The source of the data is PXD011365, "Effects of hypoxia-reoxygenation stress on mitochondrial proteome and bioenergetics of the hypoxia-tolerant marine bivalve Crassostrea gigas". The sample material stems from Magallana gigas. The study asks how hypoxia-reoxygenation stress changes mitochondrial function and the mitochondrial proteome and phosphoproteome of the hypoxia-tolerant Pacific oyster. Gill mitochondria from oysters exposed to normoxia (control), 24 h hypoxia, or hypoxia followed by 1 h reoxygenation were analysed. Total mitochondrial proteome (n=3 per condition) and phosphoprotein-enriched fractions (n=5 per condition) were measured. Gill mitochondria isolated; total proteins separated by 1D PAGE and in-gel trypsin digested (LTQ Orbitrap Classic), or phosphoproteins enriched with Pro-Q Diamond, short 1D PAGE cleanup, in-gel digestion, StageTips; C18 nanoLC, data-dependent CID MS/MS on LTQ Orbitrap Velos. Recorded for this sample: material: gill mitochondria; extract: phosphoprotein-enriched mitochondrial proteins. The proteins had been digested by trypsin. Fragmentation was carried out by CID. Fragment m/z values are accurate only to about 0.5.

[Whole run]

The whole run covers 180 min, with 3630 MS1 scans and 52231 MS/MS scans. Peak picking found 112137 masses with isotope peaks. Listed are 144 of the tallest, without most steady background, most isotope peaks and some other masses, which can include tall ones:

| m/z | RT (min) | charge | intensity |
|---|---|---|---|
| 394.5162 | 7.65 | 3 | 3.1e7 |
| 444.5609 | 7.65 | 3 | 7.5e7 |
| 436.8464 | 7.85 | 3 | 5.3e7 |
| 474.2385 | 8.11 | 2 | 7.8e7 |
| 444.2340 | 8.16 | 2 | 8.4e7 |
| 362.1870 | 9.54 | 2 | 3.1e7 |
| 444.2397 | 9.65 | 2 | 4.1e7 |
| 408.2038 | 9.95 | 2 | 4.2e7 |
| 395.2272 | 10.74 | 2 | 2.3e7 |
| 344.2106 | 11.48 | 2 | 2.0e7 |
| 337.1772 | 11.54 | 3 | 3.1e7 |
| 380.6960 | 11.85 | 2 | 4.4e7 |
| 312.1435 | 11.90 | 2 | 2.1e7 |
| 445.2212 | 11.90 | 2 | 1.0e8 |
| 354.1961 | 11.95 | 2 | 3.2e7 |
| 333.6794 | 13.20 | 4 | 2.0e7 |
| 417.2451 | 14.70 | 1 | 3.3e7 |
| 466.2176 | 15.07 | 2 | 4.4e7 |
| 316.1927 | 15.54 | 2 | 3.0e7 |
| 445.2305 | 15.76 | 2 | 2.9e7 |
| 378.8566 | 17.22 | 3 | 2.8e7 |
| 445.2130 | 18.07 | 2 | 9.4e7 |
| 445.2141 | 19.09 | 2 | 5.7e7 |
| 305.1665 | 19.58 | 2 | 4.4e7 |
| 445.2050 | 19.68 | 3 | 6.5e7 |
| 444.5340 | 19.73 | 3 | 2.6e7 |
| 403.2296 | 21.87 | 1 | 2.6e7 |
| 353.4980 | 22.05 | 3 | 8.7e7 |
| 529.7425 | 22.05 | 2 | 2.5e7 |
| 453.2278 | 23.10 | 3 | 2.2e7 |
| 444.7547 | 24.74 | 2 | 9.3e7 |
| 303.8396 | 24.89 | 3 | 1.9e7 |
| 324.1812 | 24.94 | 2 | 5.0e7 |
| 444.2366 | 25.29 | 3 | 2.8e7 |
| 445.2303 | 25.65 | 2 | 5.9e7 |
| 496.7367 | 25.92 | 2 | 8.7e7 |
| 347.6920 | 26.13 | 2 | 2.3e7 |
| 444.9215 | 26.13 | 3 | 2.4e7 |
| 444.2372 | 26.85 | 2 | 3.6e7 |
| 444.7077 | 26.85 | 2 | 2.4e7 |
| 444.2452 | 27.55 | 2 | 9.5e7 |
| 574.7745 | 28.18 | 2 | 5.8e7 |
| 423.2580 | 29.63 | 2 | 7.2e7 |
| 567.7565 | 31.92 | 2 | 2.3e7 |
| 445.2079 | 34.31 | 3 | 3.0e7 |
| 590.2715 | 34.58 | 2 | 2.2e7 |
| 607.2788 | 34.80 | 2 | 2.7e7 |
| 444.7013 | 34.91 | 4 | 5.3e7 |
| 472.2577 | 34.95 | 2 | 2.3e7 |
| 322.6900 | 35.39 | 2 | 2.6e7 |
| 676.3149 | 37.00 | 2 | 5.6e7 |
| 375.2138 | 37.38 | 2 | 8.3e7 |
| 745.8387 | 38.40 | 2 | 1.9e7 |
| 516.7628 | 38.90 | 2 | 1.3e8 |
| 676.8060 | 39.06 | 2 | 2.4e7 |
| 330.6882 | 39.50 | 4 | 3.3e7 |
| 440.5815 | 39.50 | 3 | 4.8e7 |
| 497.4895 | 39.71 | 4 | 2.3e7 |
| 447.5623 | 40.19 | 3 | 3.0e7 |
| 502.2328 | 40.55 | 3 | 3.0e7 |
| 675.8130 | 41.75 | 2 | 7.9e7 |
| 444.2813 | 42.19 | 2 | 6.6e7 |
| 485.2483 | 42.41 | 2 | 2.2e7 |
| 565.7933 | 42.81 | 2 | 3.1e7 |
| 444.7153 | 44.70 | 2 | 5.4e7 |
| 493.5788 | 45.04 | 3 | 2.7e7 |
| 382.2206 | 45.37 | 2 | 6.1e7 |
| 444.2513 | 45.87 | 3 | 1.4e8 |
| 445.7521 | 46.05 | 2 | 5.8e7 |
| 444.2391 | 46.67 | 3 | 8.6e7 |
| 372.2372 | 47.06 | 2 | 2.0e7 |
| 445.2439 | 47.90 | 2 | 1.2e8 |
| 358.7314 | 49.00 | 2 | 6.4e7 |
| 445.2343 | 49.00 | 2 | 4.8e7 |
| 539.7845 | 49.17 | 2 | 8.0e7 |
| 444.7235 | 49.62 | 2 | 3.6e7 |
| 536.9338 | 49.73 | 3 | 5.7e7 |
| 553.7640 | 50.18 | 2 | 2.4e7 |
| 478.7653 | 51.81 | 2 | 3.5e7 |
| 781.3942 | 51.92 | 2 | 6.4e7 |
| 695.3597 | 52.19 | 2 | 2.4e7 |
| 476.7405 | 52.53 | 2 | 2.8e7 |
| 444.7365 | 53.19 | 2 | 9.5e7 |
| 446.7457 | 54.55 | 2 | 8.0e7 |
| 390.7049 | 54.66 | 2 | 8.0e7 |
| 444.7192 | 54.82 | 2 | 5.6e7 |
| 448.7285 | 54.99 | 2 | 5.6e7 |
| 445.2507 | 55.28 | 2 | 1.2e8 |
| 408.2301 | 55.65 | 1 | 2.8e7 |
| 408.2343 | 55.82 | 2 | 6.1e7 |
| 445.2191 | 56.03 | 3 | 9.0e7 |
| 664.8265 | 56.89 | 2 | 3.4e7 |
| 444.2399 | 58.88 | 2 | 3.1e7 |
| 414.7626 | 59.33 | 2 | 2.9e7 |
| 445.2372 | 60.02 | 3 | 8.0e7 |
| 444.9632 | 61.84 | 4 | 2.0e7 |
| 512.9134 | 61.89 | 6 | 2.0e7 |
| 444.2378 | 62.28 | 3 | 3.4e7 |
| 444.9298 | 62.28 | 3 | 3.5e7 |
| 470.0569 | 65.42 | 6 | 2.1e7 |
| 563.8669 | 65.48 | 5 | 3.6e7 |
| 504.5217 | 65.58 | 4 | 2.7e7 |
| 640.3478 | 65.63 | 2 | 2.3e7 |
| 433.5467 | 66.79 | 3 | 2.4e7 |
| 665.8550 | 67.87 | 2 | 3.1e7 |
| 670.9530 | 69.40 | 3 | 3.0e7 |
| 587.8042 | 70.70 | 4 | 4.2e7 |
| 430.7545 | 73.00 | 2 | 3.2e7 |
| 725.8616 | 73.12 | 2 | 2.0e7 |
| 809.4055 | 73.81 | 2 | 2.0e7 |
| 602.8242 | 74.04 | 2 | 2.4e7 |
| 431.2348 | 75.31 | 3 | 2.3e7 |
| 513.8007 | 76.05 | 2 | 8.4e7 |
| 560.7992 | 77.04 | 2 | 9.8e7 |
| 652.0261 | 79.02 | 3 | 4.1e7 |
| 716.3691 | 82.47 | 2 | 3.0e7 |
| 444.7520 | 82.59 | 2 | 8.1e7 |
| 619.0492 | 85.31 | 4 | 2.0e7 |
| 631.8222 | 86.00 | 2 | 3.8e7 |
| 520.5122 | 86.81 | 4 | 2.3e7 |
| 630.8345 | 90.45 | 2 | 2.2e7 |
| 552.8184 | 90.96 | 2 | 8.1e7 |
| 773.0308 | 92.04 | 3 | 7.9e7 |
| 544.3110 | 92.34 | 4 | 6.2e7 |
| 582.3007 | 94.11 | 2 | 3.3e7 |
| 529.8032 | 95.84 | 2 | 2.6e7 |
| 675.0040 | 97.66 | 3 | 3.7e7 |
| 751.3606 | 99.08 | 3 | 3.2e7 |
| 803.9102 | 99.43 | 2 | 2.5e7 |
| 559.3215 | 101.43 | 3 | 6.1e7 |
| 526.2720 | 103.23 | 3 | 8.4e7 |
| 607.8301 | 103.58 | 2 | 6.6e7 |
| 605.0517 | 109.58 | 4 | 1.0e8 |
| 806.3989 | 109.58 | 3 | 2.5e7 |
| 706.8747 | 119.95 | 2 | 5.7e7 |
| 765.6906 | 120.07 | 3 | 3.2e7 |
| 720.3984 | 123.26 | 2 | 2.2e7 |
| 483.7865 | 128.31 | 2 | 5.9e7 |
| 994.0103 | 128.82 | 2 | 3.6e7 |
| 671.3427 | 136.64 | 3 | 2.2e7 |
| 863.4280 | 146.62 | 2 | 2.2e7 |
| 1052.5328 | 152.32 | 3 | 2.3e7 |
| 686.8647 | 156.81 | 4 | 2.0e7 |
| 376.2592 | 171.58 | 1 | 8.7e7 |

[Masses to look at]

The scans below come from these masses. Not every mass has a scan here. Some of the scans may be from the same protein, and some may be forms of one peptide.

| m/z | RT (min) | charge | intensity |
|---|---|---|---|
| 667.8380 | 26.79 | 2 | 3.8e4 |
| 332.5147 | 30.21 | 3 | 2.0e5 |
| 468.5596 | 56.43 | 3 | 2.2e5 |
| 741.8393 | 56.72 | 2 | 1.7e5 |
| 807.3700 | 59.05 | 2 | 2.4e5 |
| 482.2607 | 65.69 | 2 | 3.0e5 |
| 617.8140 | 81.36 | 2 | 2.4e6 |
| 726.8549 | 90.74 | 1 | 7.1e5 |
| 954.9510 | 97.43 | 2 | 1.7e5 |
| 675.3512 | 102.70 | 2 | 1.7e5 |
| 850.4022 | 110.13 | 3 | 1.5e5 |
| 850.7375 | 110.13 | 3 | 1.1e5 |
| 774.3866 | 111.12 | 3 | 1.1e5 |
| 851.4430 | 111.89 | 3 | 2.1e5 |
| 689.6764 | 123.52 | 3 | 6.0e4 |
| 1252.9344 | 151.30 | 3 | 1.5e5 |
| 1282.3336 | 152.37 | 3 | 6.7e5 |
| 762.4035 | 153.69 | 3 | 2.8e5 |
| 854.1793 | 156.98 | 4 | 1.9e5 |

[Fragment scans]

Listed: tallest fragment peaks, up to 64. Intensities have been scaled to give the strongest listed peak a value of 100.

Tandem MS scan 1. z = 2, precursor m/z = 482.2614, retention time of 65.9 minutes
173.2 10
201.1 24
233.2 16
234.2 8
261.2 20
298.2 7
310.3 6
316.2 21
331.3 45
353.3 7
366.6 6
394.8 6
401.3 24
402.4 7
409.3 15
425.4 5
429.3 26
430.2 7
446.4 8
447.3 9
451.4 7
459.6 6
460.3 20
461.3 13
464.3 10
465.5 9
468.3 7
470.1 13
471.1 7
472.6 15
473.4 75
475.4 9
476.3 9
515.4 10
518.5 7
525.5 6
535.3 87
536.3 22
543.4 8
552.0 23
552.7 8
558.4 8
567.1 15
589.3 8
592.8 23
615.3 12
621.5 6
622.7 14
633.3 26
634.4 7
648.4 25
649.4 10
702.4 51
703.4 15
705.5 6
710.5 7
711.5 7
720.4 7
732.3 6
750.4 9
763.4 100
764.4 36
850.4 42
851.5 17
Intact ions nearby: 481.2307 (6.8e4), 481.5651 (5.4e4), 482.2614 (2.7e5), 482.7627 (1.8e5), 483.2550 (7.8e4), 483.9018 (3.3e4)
Proposed peptide: ISDLGFPSK
Match confidence: 99%
From: P-type Cu(+) transporter (A0A8W8LAD8, Magallana gigas)
Assigned peaks: 173.2 a2+; 201.1 b2+; 234.2 y2+; 298.2 b3-H2O+; 316.2 b3+; 331.3 y3+; 401.3 a4+; 429.3 b4+; 430.2 b4+ M+1; 460.3 y4-H2O+; 468.3 b5-H2O+; 473.4 prec-H2O++; 535.3 y5+; 536.3 y5+ M+1; 615.3 b6-H2O+; 633.3 b6+; 634.4 b6+ M+1; 648.4 y6+; 649.4 y6+ M+1; 763.4 y7+; 764.4 y7+ M+1; 850.4 y8+; 851.5 y8+ M+1

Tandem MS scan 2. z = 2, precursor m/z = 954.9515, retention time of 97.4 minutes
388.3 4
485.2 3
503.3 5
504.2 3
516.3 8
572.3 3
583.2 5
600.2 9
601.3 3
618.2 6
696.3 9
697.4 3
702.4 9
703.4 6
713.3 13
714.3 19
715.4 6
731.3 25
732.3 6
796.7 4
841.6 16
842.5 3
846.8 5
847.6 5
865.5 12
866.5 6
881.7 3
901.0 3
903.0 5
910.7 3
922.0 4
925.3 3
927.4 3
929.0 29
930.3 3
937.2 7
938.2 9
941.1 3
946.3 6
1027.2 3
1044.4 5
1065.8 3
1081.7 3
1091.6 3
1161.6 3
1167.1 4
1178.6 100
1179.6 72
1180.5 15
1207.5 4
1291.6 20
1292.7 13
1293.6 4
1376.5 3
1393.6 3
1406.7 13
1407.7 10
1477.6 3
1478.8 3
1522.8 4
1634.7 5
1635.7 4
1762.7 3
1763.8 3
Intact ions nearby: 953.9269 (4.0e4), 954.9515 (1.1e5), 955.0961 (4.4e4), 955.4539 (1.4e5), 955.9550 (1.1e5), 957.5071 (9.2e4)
Proposed peptide: SETNADLPSEYWQIQK
Match confidence: 99%
From: Armadillo repeat-containing protein 4 (CGI_10010784, K1PQZ3, Magallana gigas)
Assigned peaks: 388.3 y3+; 485.2 b5-H2O+; 503.3 b5+; 516.3 y4+; 600.2 b6-H2O+; 618.2 b6+; 702.4 y5+; 713.3 b7-H2O+; 714.3 b7-NH3+; 715.4 b7-NH3+ M+1; 731.3 b7+; 732.3 b7+ M+1; 865.5 y6+; 866.5 y6+ M+1; 1044.4 b10+; 1161.6 y9-NH3+; 1178.6 y9+; 1179.6 y9+ M+1; 1207.5 b11+; 1291.6 y10+; 1292.7 y10+ M+1; 1376.5 b12-NH3+; 1393.6 b12+; 1406.7 y11+; 1407.7 y11+ M+1; 1477.6 y12+; 1478.8 y12+ M+1; 1634.7 b14+; 1635.7 b14+ M+1; 1762.7 b15+; 1763.8 b15+ M+1

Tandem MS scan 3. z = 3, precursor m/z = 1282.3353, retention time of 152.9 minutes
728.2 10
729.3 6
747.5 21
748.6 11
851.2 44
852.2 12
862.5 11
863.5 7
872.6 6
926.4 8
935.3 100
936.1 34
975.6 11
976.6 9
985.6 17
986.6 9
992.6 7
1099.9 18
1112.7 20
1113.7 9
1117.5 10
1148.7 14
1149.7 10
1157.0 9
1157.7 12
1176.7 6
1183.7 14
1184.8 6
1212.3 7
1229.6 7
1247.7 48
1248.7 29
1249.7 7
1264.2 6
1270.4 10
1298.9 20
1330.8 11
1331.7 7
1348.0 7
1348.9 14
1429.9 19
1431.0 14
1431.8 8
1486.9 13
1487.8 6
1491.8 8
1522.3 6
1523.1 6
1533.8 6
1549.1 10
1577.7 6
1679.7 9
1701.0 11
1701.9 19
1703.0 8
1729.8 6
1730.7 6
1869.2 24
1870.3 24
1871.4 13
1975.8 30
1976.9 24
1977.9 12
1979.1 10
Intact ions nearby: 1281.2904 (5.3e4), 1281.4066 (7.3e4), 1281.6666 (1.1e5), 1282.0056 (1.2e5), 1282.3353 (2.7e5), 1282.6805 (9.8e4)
Proposed peptide: none found

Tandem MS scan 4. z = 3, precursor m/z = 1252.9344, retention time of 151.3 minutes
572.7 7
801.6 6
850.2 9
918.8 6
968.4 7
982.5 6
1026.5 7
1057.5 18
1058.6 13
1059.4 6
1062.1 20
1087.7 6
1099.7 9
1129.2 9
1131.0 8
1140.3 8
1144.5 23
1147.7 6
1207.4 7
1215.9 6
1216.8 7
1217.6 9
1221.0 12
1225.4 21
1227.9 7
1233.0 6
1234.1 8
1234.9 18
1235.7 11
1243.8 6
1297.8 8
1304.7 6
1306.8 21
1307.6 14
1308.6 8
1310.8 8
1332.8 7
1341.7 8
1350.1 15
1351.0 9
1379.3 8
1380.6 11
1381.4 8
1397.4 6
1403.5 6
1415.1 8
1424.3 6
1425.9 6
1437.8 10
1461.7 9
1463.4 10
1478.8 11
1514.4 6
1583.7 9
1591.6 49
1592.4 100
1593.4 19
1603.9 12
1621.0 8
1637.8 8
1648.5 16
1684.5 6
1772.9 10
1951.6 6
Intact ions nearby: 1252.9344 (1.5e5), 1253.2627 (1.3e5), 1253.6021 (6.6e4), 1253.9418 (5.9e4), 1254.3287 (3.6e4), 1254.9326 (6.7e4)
Proposed peptide: VIDSFDGTTSLNEVQSILSSQNLYSPGPC[Carbamidomethyl]EPATTK as its M+1 isotope
Match confidence: 40%
Other possibilities: VIDSFDGTTSLN[Deamidated]EVQSILSSQNLYSPGPC[Carbamidomethyl]EPATTK, probability 5%
From: Cadherin-23 (CGI_10025805, K1PXB6, Magallana gigas), if the peptide is right
Assigned peaks for the leading candidate: 918.8 y17++; 1057.5 y10+; 1058.6 y10+ M+1; 1144.5 y11+; 1225.4 b23++; 1297.8 b24-H2O++; 1306.8 b24++; 1307.6 y12+; 1308.6 y12+ M+1; 1310.8 y24++; 1350.1 b25++; 1461.7 b14-NH3+ or y27++; 1478.8 b14+

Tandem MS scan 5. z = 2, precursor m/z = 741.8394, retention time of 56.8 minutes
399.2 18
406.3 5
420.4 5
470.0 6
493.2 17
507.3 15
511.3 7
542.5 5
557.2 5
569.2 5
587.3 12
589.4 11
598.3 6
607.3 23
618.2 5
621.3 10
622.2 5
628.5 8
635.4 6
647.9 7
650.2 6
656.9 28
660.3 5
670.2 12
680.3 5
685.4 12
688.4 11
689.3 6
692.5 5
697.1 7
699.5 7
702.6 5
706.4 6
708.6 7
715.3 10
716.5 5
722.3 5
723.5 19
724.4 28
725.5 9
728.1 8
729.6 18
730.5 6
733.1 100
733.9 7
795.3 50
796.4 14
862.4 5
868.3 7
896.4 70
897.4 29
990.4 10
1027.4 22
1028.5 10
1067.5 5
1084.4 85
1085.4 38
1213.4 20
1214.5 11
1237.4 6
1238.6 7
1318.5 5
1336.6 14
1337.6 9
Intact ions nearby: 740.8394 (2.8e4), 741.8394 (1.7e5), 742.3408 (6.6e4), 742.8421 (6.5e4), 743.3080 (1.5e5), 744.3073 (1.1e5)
Proposed peptide: IGVEGMTC[Propionamide]QSC[Carbamidomethyl]VK
Match confidence: 90%
From: P-type Cu(+) transporter (A0A8W8LAD8, Magallana gigas)
Assigned peaks: 399.2 b4+; 406.3 y3+; 493.2 y4+; 569.2 b6-H2O+; 587.3 b6+; 607.3 y10++; 621.3 y5+; 622.2 y5+ M+1; 656.9 y11++; 660.3 a7+; 670.2 b7-H2O+; 685.4 y12++; 688.4 b7+; 689.3 b7+ M+1; 733.1 prec-H2O++; 795.3 y6+; 796.4 y6+ M+1; 862.4 b8+; 896.4 y7+; 897.4 y7+ M+1; 990.4 b9+; 1027.4 y8+; 1028.5 y8+ M+1; 1067.5 y9-NH3+; 1084.4 y9+; 1085.4 y9+ M+1; 1213.4 y10+; 1214.5 y10+ M+1; 1237.4 b11+; 1318.5 b12-H2O+; 1336.6 b12+; 1337.6 b12+ M+1

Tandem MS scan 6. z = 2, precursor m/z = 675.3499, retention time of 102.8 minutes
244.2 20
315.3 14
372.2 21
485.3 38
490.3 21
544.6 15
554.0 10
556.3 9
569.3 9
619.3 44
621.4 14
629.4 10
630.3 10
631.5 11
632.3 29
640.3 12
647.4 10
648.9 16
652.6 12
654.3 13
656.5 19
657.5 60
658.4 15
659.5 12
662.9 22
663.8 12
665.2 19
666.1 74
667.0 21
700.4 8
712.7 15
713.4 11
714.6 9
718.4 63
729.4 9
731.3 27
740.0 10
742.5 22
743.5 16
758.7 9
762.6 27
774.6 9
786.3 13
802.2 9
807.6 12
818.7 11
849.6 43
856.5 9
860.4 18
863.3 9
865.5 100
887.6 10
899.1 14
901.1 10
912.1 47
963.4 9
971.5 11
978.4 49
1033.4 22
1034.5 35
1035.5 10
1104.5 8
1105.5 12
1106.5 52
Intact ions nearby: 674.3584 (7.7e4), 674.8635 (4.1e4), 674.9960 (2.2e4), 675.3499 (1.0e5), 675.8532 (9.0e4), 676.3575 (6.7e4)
Proposed peptide: DQQLFVETLEK
Match confidence: 99%
From: Cadherin-23 (CGI_10025805, K1PXB6, Magallana gigas)
Assigned peaks: 244.2 b2+; 372.2 b3+ or y3-NH3+; 485.3 b4+; 490.3 y4+; 554.0 y9++; 619.3 y5+; 632.3 b5+; 666.1 prec-H2O++; 700.4 y6-H2O+; 713.4 b6-H2O+; 718.4 y6+; 731.3 b6+; 860.4 b7+; 865.5 y7+; 978.4 y8+; 1106.5 y9+

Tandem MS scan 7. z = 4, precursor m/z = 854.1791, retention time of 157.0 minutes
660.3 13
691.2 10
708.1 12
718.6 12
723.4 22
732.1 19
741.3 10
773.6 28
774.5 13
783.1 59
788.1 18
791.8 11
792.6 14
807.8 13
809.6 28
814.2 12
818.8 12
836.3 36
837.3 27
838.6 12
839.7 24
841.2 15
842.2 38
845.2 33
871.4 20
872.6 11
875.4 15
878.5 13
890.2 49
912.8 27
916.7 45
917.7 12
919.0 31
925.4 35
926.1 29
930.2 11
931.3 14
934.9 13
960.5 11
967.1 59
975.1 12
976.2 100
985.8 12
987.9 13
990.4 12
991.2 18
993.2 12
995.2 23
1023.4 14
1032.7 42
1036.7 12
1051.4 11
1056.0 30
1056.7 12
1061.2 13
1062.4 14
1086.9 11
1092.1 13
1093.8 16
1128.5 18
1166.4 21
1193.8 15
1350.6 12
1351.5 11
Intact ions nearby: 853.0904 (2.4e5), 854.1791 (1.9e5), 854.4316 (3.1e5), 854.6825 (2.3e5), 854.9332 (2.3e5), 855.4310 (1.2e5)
Proposed peptide: VMTDNVLFDGEEITATIEESSLVGAVASKPYK
Match confidence: 90%
From: P-type Cu(+) transporter (A0A8W8LAD8, Magallana gigas)
Assigned peaks: 660.3 b6+; 783.1 y15++ or b14++; 792.6 y7+; 839.7 y16++; 890.2 y17++; 916.7 b17-H2O++ or y18-H2O++; 919.0 y26+++; 925.4 b17++ or y18++; 976.2 y19++; 1032.7 y20++; 1350.6 b12+; 1351.5 b12+ M+1

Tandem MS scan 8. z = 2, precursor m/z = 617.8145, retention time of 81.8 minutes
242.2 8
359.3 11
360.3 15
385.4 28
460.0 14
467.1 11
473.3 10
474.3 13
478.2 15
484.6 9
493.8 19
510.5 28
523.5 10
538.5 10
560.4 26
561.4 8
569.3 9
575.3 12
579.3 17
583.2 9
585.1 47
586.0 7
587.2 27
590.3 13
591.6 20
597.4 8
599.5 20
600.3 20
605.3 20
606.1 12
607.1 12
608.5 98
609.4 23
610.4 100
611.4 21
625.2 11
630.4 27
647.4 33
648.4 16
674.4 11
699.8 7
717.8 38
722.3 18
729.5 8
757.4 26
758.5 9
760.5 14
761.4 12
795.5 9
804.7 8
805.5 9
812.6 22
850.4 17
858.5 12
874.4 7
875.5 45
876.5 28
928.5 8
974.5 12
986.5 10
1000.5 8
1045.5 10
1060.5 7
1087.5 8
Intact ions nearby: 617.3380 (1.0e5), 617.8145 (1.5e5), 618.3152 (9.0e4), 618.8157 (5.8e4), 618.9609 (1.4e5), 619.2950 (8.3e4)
Proposed peptide: FSDQFPQPLR
Match confidence: 99%
From: Transportin-1 (CGI_10021962, K1Q880, Magallana gigas)
Assigned peaks: 385.4 y3+; 478.2 b4+; 608.5 prec-H2O++; 610.4 y5+; 611.4 y5+ M+1; 625.2 b5+; 722.3 b6+; 757.4 y6+; 758.5 y6+ M+1; 850.4 b7+; 1000.5 y8+; 1060.5 b9+; 1087.5 y9+

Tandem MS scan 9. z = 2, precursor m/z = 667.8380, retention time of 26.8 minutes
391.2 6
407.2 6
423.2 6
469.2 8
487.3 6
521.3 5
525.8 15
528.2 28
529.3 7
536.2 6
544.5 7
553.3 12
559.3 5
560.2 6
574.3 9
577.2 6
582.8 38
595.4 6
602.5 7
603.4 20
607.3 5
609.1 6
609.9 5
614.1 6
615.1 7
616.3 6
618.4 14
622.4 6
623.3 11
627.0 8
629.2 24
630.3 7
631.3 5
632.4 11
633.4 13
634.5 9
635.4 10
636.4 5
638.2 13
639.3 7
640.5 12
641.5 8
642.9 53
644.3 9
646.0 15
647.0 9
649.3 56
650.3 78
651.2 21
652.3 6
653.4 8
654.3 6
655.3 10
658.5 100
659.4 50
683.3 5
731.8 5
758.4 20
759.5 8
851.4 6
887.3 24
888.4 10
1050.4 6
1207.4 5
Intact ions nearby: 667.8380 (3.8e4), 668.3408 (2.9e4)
Proposed peptide: GLNYEETPQKR
Match confidence: 99%
From: Cadherin-23 (CGI_10025805, K1PXB6, Magallana gigas)
Assigned peaks: 525.8 y8++; 528.2 y4+; 529.3 y4+ M+1; 560.2 b5-NH3+; 577.2 b5+; 582.8 y9++; 629.2 y5+; 630.3 y5+ M+1; 658.5 prec-H2O++; 758.4 y6+; 759.5 y6+ M+1; 887.3 y7+ or b8-NH3+; 1050.4 y8+

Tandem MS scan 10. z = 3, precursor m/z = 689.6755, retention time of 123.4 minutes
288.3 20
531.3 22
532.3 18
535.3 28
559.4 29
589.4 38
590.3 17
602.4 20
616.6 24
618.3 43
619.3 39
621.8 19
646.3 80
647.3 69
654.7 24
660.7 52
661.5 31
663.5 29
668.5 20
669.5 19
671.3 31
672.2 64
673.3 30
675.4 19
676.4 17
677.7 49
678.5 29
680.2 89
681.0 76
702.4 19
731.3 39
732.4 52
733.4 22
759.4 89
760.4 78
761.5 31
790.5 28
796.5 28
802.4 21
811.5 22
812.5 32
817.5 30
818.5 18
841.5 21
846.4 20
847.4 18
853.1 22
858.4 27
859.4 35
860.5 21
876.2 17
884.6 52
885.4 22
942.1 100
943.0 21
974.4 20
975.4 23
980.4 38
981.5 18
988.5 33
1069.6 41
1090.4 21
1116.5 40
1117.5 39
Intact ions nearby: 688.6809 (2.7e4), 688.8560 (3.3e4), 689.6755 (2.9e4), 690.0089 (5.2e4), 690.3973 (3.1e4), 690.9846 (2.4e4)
Proposed peptide: SPDSTDENKLYDLLLESK
Match confidence: 99%
From: sphingomyelin phosphodiesterase (A0A8W8LEC9, Magallana gigas)
Assigned peaks: 535.3 b10-H2O++; 589.4 y5+; 590.3 y5+ M+1; 668.5 y11++; 702.4 y6+; 790.5 y13++; 796.5 b14++; 817.5 y7+; 818.5 y7+ M+1; 846.4 b8+; 853.1 b15++; 884.6 y15++; 942.1 y16++; 974.4 b9+; 980.4 y8+; 981.5 y8+ M+1

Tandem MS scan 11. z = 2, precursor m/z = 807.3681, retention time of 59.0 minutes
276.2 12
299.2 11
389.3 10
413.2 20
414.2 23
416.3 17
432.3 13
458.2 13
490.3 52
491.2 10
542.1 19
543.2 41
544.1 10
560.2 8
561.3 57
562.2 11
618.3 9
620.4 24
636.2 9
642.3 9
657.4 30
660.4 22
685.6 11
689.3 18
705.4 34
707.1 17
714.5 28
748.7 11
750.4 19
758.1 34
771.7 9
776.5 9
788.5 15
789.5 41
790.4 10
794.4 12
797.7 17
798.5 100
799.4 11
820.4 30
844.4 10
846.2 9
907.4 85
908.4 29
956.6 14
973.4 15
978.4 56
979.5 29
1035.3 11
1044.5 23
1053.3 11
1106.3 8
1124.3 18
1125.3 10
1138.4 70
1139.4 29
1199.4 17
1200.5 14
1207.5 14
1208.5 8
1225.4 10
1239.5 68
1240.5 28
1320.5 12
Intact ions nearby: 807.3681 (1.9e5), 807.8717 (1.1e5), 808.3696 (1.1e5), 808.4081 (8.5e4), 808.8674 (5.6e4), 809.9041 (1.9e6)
Proposed peptide: VSGMTC[Carbamidomethyl]ASC[Carbamidomethyl]VATIEK
Match confidence: 99%
From: P-type Cu(+) transporter (A0A8W8LAD8, Magallana gigas)
Assigned peaks: 276.2 y2+; 389.3 y3+; 458.2 b5-H2O+; 490.3 y4+; 491.2 y4+ M+1; 561.3 y5+; 562.2 y5+ M+1; 620.4 y11++; 636.2 b6+; 642.3 y6-H2O+; 660.4 y6+; 689.3 b7-H2O+; 705.4 y13-H2O++; 707.1 b7+; 714.5 y13++; 758.1 y14++; 794.4 b8+; 798.5 prec-H2O++; 820.4 y7+; 907.4 y8+; 908.4 y8+ M+1; 978.4 y9+; 979.5 y9+ M+1; 1035.3 b10-H2O+; 1053.3 b10+; 1106.3 b11-H2O+; 1124.3 b11+; 1125.3 b11+ M+1; 1138.4 y10+; 1139.4 y10+ M+1; 1207.5 b12-H2O+; 1208.5 b12-H2O+ M+1; 1225.4 b12+; 1239.5 y11+; 1240.5 y11+ M+1; 1320.5 b13-H2O+

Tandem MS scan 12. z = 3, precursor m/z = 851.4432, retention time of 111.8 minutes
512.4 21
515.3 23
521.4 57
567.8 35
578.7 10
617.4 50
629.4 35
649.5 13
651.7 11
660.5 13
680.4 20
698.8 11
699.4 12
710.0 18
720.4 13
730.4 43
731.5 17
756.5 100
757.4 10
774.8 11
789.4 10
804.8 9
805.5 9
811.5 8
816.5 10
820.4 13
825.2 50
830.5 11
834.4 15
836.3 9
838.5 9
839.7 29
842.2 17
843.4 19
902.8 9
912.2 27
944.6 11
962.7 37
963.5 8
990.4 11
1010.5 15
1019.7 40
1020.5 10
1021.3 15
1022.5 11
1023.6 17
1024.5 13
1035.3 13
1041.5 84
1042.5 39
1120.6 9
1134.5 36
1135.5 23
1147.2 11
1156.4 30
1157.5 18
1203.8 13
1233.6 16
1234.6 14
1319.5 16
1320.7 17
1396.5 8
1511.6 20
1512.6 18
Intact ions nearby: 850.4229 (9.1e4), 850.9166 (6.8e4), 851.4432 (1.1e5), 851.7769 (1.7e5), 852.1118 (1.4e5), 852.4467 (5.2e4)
Proposed peptide: VSLDDKEAYIVYDPTLTNPGTLK
Match confidence: 99%
From: P-type Cu(+) transporter (A0A8W8LAD8, Magallana gigas)
Assigned peaks: 515.3 y5+; 521.4 y10++; 567.8 b10++; 578.7 y11++; 617.4 b11++; 629.4 y6+; 660.5 y12++; 698.8 b12++; 710.0 y13++; 730.4 y7+; 731.5 y7+ M+1; 756.5 b13++; 804.8 b14++; 843.4 y8+; 912.2 b16++; 962.7 b17++; 1010.5 b18-H2O++; 1019.7 b18++; 1021.3 b9+; 1022.5 b9+ M+1; 1041.5 y10+; 1042.5 y10+ M+1; 1134.5 b10+; 1135.5 b10+ M+1; 1147.2 b21++; 1156.4 y11+; 1157.5 y11+ M+1; 1203.8 b22++; 1233.6 b11+; 1234.6 b11+ M+1; 1319.5 y12+; 1511.6 b13+; 1512.6 b13+ M+1

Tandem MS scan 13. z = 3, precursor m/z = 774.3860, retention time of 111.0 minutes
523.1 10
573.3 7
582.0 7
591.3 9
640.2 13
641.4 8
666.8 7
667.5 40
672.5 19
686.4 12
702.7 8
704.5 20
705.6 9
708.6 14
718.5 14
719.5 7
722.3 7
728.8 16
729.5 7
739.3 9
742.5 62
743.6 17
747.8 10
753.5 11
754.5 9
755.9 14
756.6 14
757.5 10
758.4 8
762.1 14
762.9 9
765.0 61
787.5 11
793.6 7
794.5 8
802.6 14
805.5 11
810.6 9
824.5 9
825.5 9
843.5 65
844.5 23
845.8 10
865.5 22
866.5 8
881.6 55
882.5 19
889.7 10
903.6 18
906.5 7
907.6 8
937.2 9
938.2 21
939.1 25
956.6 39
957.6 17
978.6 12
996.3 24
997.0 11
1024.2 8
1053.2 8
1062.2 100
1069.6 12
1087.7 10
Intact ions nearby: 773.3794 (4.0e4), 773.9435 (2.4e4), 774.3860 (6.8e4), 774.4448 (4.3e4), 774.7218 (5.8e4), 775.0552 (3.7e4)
Compared with scan 6, the neutral mass is about 971.45 Da heavier. Recurring here: scan 6's y6+, y7+ and y8+.
Proposed peptide: VVMDADANRDQQLFVETLEK
Match confidence: 99%
From: Cadherin-23 (CGI_10025805, K1PXB6, Magallana gigas)
Assigned peaks: 672.5 b12++; 718.5 y6+; 719.5 y6+ M+1; 728.8 b13++; 753.5 y12++; 793.6 b14-H2O++; 802.6 b14++; 810.6 y13++; 865.5 y7+; 866.5 y7+ M+1; 903.6 y15++; 939.1 y16++; 978.6 y8+; 1062.2 y18++

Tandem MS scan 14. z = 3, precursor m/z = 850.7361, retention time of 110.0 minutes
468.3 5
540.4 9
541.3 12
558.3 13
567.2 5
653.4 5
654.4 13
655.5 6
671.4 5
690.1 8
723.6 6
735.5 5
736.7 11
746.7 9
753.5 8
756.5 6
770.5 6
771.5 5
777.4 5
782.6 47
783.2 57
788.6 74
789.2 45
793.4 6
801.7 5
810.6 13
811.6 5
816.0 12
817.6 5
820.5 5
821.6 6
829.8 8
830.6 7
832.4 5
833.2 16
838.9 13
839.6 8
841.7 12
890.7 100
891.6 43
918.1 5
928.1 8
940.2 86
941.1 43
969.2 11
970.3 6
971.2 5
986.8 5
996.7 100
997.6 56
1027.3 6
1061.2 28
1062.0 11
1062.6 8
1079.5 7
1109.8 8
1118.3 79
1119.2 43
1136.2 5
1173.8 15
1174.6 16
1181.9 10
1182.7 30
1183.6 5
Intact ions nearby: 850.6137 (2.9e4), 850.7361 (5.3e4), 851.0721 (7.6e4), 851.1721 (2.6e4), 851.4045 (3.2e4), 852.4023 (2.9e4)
Proposed peptide: SVQNELVC[Carbamidomethyl]QISVIGMTC[Carbamidomethyl]HSC[Carbamidomethyl]VK as its M+1 isotope
Match confidence: 85%
Other possibilities: SVQNELVC[Carbamidomethyl]Q[Deamidated]ISVIGMTC[Carbamidomethyl]HSC[Carbamidomethyl]VK, probability 15%
The 1 Da shift has two readings: isotope or deamidation.
From: P-type Cu(+) transporter (A0A8W8LAD8, Magallana gigas)
Assigned peaks for the leading candidate: 540.4 y9++ or b5-H2O+; 541.3 b5-NH3+; 558.3 b5+; 653.4 b6-H2O+; 654.4 b6-NH3+; 655.5 b6-NH3+ M+1; 671.4 b6+; 690.1 y12++; 746.7 y13++; 753.5 b7-NH3+; 770.5 b7+; 788.6 y20+++; 810.6 y14++; 890.7 y15++; 940.2 y16++; 996.7 y17++; 1061.2 y18++; 1079.5 y9+; 1118.3 y19++; 1174.6 y10-H2O+; 1181.9 y20++

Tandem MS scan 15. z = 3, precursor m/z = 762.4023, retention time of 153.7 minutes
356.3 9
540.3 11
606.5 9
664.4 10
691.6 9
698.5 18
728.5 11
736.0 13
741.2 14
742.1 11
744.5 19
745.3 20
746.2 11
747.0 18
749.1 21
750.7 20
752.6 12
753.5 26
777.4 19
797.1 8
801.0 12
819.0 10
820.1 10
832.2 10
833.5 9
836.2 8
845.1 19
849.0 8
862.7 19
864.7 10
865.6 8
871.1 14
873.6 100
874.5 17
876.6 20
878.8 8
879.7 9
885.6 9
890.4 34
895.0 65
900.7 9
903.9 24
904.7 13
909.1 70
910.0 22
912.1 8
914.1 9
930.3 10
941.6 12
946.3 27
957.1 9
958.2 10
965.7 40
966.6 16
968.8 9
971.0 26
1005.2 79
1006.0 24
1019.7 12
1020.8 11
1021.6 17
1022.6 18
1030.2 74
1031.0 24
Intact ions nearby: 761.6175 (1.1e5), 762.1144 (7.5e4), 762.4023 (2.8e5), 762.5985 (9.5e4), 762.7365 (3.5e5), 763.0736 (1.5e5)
Proposed peptide: LLEIAGFDSHTPNIINEFVR
Match confidence: 99%
From: TROVE domain-containing protein (A0A8W8MFU8, Magallana gigas)
Assigned peaks: 356.3 b3+; 540.3 b5+; 664.4 y5+; 698.5 b13++; 744.5 b7+; 777.4 y6+; 845.1 y14++; 873.6 y15++; 890.4 y7+; 909.1 y16++; 946.3 b9+; 965.7 y17++; 1030.2 y18++

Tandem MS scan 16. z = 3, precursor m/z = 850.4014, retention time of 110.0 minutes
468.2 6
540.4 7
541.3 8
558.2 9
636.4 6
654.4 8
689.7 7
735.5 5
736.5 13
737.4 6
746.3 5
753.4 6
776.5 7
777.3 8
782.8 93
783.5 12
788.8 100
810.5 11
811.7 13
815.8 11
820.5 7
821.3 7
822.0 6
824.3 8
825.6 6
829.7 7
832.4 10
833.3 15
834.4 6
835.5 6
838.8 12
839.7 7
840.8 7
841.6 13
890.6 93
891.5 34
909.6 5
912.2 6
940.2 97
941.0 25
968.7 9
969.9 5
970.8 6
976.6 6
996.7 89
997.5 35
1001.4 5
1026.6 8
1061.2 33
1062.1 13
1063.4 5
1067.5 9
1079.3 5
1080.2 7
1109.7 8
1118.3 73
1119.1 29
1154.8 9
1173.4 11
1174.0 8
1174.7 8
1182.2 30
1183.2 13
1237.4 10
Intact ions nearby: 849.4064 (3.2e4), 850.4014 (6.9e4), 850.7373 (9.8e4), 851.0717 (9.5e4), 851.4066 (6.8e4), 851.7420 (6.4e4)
Proposed peptide: SVQNELVC[Carbamidomethyl]QISVIGMTC[Carbamidomethyl]HSC[Carbamidomethyl]VK
Match confidence: 99%
From: P-type Cu(+) transporter (A0A8W8LAD8, Magallana gigas)
Assigned peaks: 541.3 b5-NH3+; 558.2 b5+; 654.4 b6-NH3+; 689.7 y12++; 753.4 b7-NH3+; 788.8 y20+++; 810.5 y14++; 890.6 y15++; 940.2 y16++; 996.7 y17++; 1061.2 y18++; 1079.3 y9+; 1118.3 y19++; 1182.2 y20++

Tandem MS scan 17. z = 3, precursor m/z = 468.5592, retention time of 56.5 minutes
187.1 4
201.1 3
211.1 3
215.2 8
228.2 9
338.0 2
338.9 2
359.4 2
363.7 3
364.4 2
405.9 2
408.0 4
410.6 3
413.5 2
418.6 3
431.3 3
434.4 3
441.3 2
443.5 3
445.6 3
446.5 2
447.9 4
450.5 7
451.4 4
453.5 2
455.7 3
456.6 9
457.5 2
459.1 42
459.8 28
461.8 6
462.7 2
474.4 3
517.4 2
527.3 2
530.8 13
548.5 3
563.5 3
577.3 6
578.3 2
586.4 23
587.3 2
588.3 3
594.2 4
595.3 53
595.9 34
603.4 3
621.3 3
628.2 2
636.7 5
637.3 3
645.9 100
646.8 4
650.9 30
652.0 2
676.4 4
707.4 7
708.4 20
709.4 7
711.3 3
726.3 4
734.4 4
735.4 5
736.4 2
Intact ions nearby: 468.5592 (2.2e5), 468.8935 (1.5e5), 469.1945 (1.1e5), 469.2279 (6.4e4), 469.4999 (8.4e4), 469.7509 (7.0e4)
Proposed peptide: ITELHVDGMTC[Carbamidomethyl]K
Match confidence: 99%
From: P-type Cu(+) transporter (A0A8W8LAD8, Magallana gigas)
Assigned peaks: 215.2 b2+; 530.8 y9++; 586.4 y10-H2O++; 594.2 b5+; 595.3 y10++; 645.9 y11++; 711.3 y6+

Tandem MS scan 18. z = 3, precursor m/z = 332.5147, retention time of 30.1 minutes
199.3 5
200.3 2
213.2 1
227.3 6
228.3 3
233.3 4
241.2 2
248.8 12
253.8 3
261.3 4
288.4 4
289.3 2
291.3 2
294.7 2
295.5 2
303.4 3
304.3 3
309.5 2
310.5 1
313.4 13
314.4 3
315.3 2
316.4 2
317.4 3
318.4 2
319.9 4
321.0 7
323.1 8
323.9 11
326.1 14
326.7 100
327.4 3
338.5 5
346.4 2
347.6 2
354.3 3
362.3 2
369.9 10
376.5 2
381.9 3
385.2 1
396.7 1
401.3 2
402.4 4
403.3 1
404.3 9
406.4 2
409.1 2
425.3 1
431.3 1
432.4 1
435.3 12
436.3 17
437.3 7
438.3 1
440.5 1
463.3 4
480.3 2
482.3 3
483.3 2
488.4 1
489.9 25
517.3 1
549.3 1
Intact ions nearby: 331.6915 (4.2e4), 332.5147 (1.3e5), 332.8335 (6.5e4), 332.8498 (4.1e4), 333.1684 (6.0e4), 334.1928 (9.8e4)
Proposed peptide: QELEAHLR
Match confidence: 85%
From: Cadherin-23 (CGI_10025805, K1PXB6, Magallana gigas)
Assigned peaks: 248.8 y4++; 313.4 y5++; 326.7 prec-H2O+++; 369.9 y6++

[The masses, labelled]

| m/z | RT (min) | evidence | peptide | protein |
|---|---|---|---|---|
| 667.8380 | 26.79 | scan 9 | GLNYEETPQKR | Cadherin-23 (K1PXB6) |
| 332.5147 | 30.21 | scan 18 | QELEAHLR | Cadherin-23 (K1PXB6) |
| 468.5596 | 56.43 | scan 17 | ITELHVDGMTC[Carbamidomethyl]K | P-type Cu(+) transporter (A0A8W8LAD8) |
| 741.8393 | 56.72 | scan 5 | IGVEGMTC[Propionamide]QSC[Carbamidomethyl]VK | P-type Cu(+) transporter (A0A8W8LAD8) |
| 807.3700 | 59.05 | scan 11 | VSGMTC[Carbamidomethyl]ASC[Carbamidomethyl]VATIEK | P-type Cu(+) transporter (A0A8W8LAD8) |
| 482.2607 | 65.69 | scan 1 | ISDLGFPSK | P-type Cu(+) transporter (A0A8W8LAD8) |
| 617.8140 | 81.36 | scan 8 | FSDQFPQPLR | Transportin-1 (K1Q880) |
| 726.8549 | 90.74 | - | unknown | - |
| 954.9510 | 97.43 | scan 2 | SETNADLPSEYWQIQK | Armadillo repeat-containing protein 4 (K1PQZ3) |
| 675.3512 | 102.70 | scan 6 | DQQLFVETLEK | Cadherin-23 (K1PXB6) |
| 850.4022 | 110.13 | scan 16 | SVQNELVC[Carbamidomethyl]QISVIGMTC[Carbamidomethyl]HSC[Carbamidomethyl]VK | P-type Cu(+) transporter (A0A8W8LAD8) |
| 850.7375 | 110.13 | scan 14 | SVQNELVC[Carbamidomethyl]QISVIGMTC[Carbamidomethyl]HSC[Carbamidomethyl]VK as its M+1 isotope | P-type Cu(+) transporter (A0A8W8LAD8) |
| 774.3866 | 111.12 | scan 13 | VVMDADANRDQQLFVETLEK | Cadherin-23 (K1PXB6) |
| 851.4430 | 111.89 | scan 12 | VSLDDKEAYIVYDPTLTNPGTLK | P-type Cu(+) transporter (A0A8W8LAD8) |
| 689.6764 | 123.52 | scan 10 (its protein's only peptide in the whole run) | SPDSTDENKLYDLLLESK | sphingomyelin phosphodiesterase (A0A8W8LEC9) (rests on one peptide) |
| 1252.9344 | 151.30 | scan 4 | VIDSFDGTTSLNEVQSILSSQNLYSPGPC[Carbamidomethyl]EPATTK as its M+1 isotope (only a guess) | Cadherin-23 (K1PXB6), if the peptide is right |
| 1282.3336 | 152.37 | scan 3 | unknown | - |
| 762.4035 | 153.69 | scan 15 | LLEIAGFDSHTPNIINEFVR | TROVE domain-containing protein (A0A8W8MFU8) |
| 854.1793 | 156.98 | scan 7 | VMTDNVLFDGEEITATIEESSLVGAVASKPYK | P-type Cu(+) transporter (A0A8W8LAD8) |

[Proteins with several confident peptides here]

- Scans 1, 5, 7, 11, 12, 14, 16 and 17: 7 peptides of P-type Cu(+) transporter (A0A8W8LAD8, Magallana gigas). These scans cover residues 10-21, 67-75, 168-180, 197-219, 253-274, 463-477 and 1123-1154 of its 1464 residues.
- Scans 6, 9, 13 and 18: 4 peptides of Cadherin-23 (CGI_10025805, K1PXB6, Magallana gigas). These scans cover residues 724-734, 1544-1551 and 1690-1709 of its 1872 residues. Scan 4 may belong here too.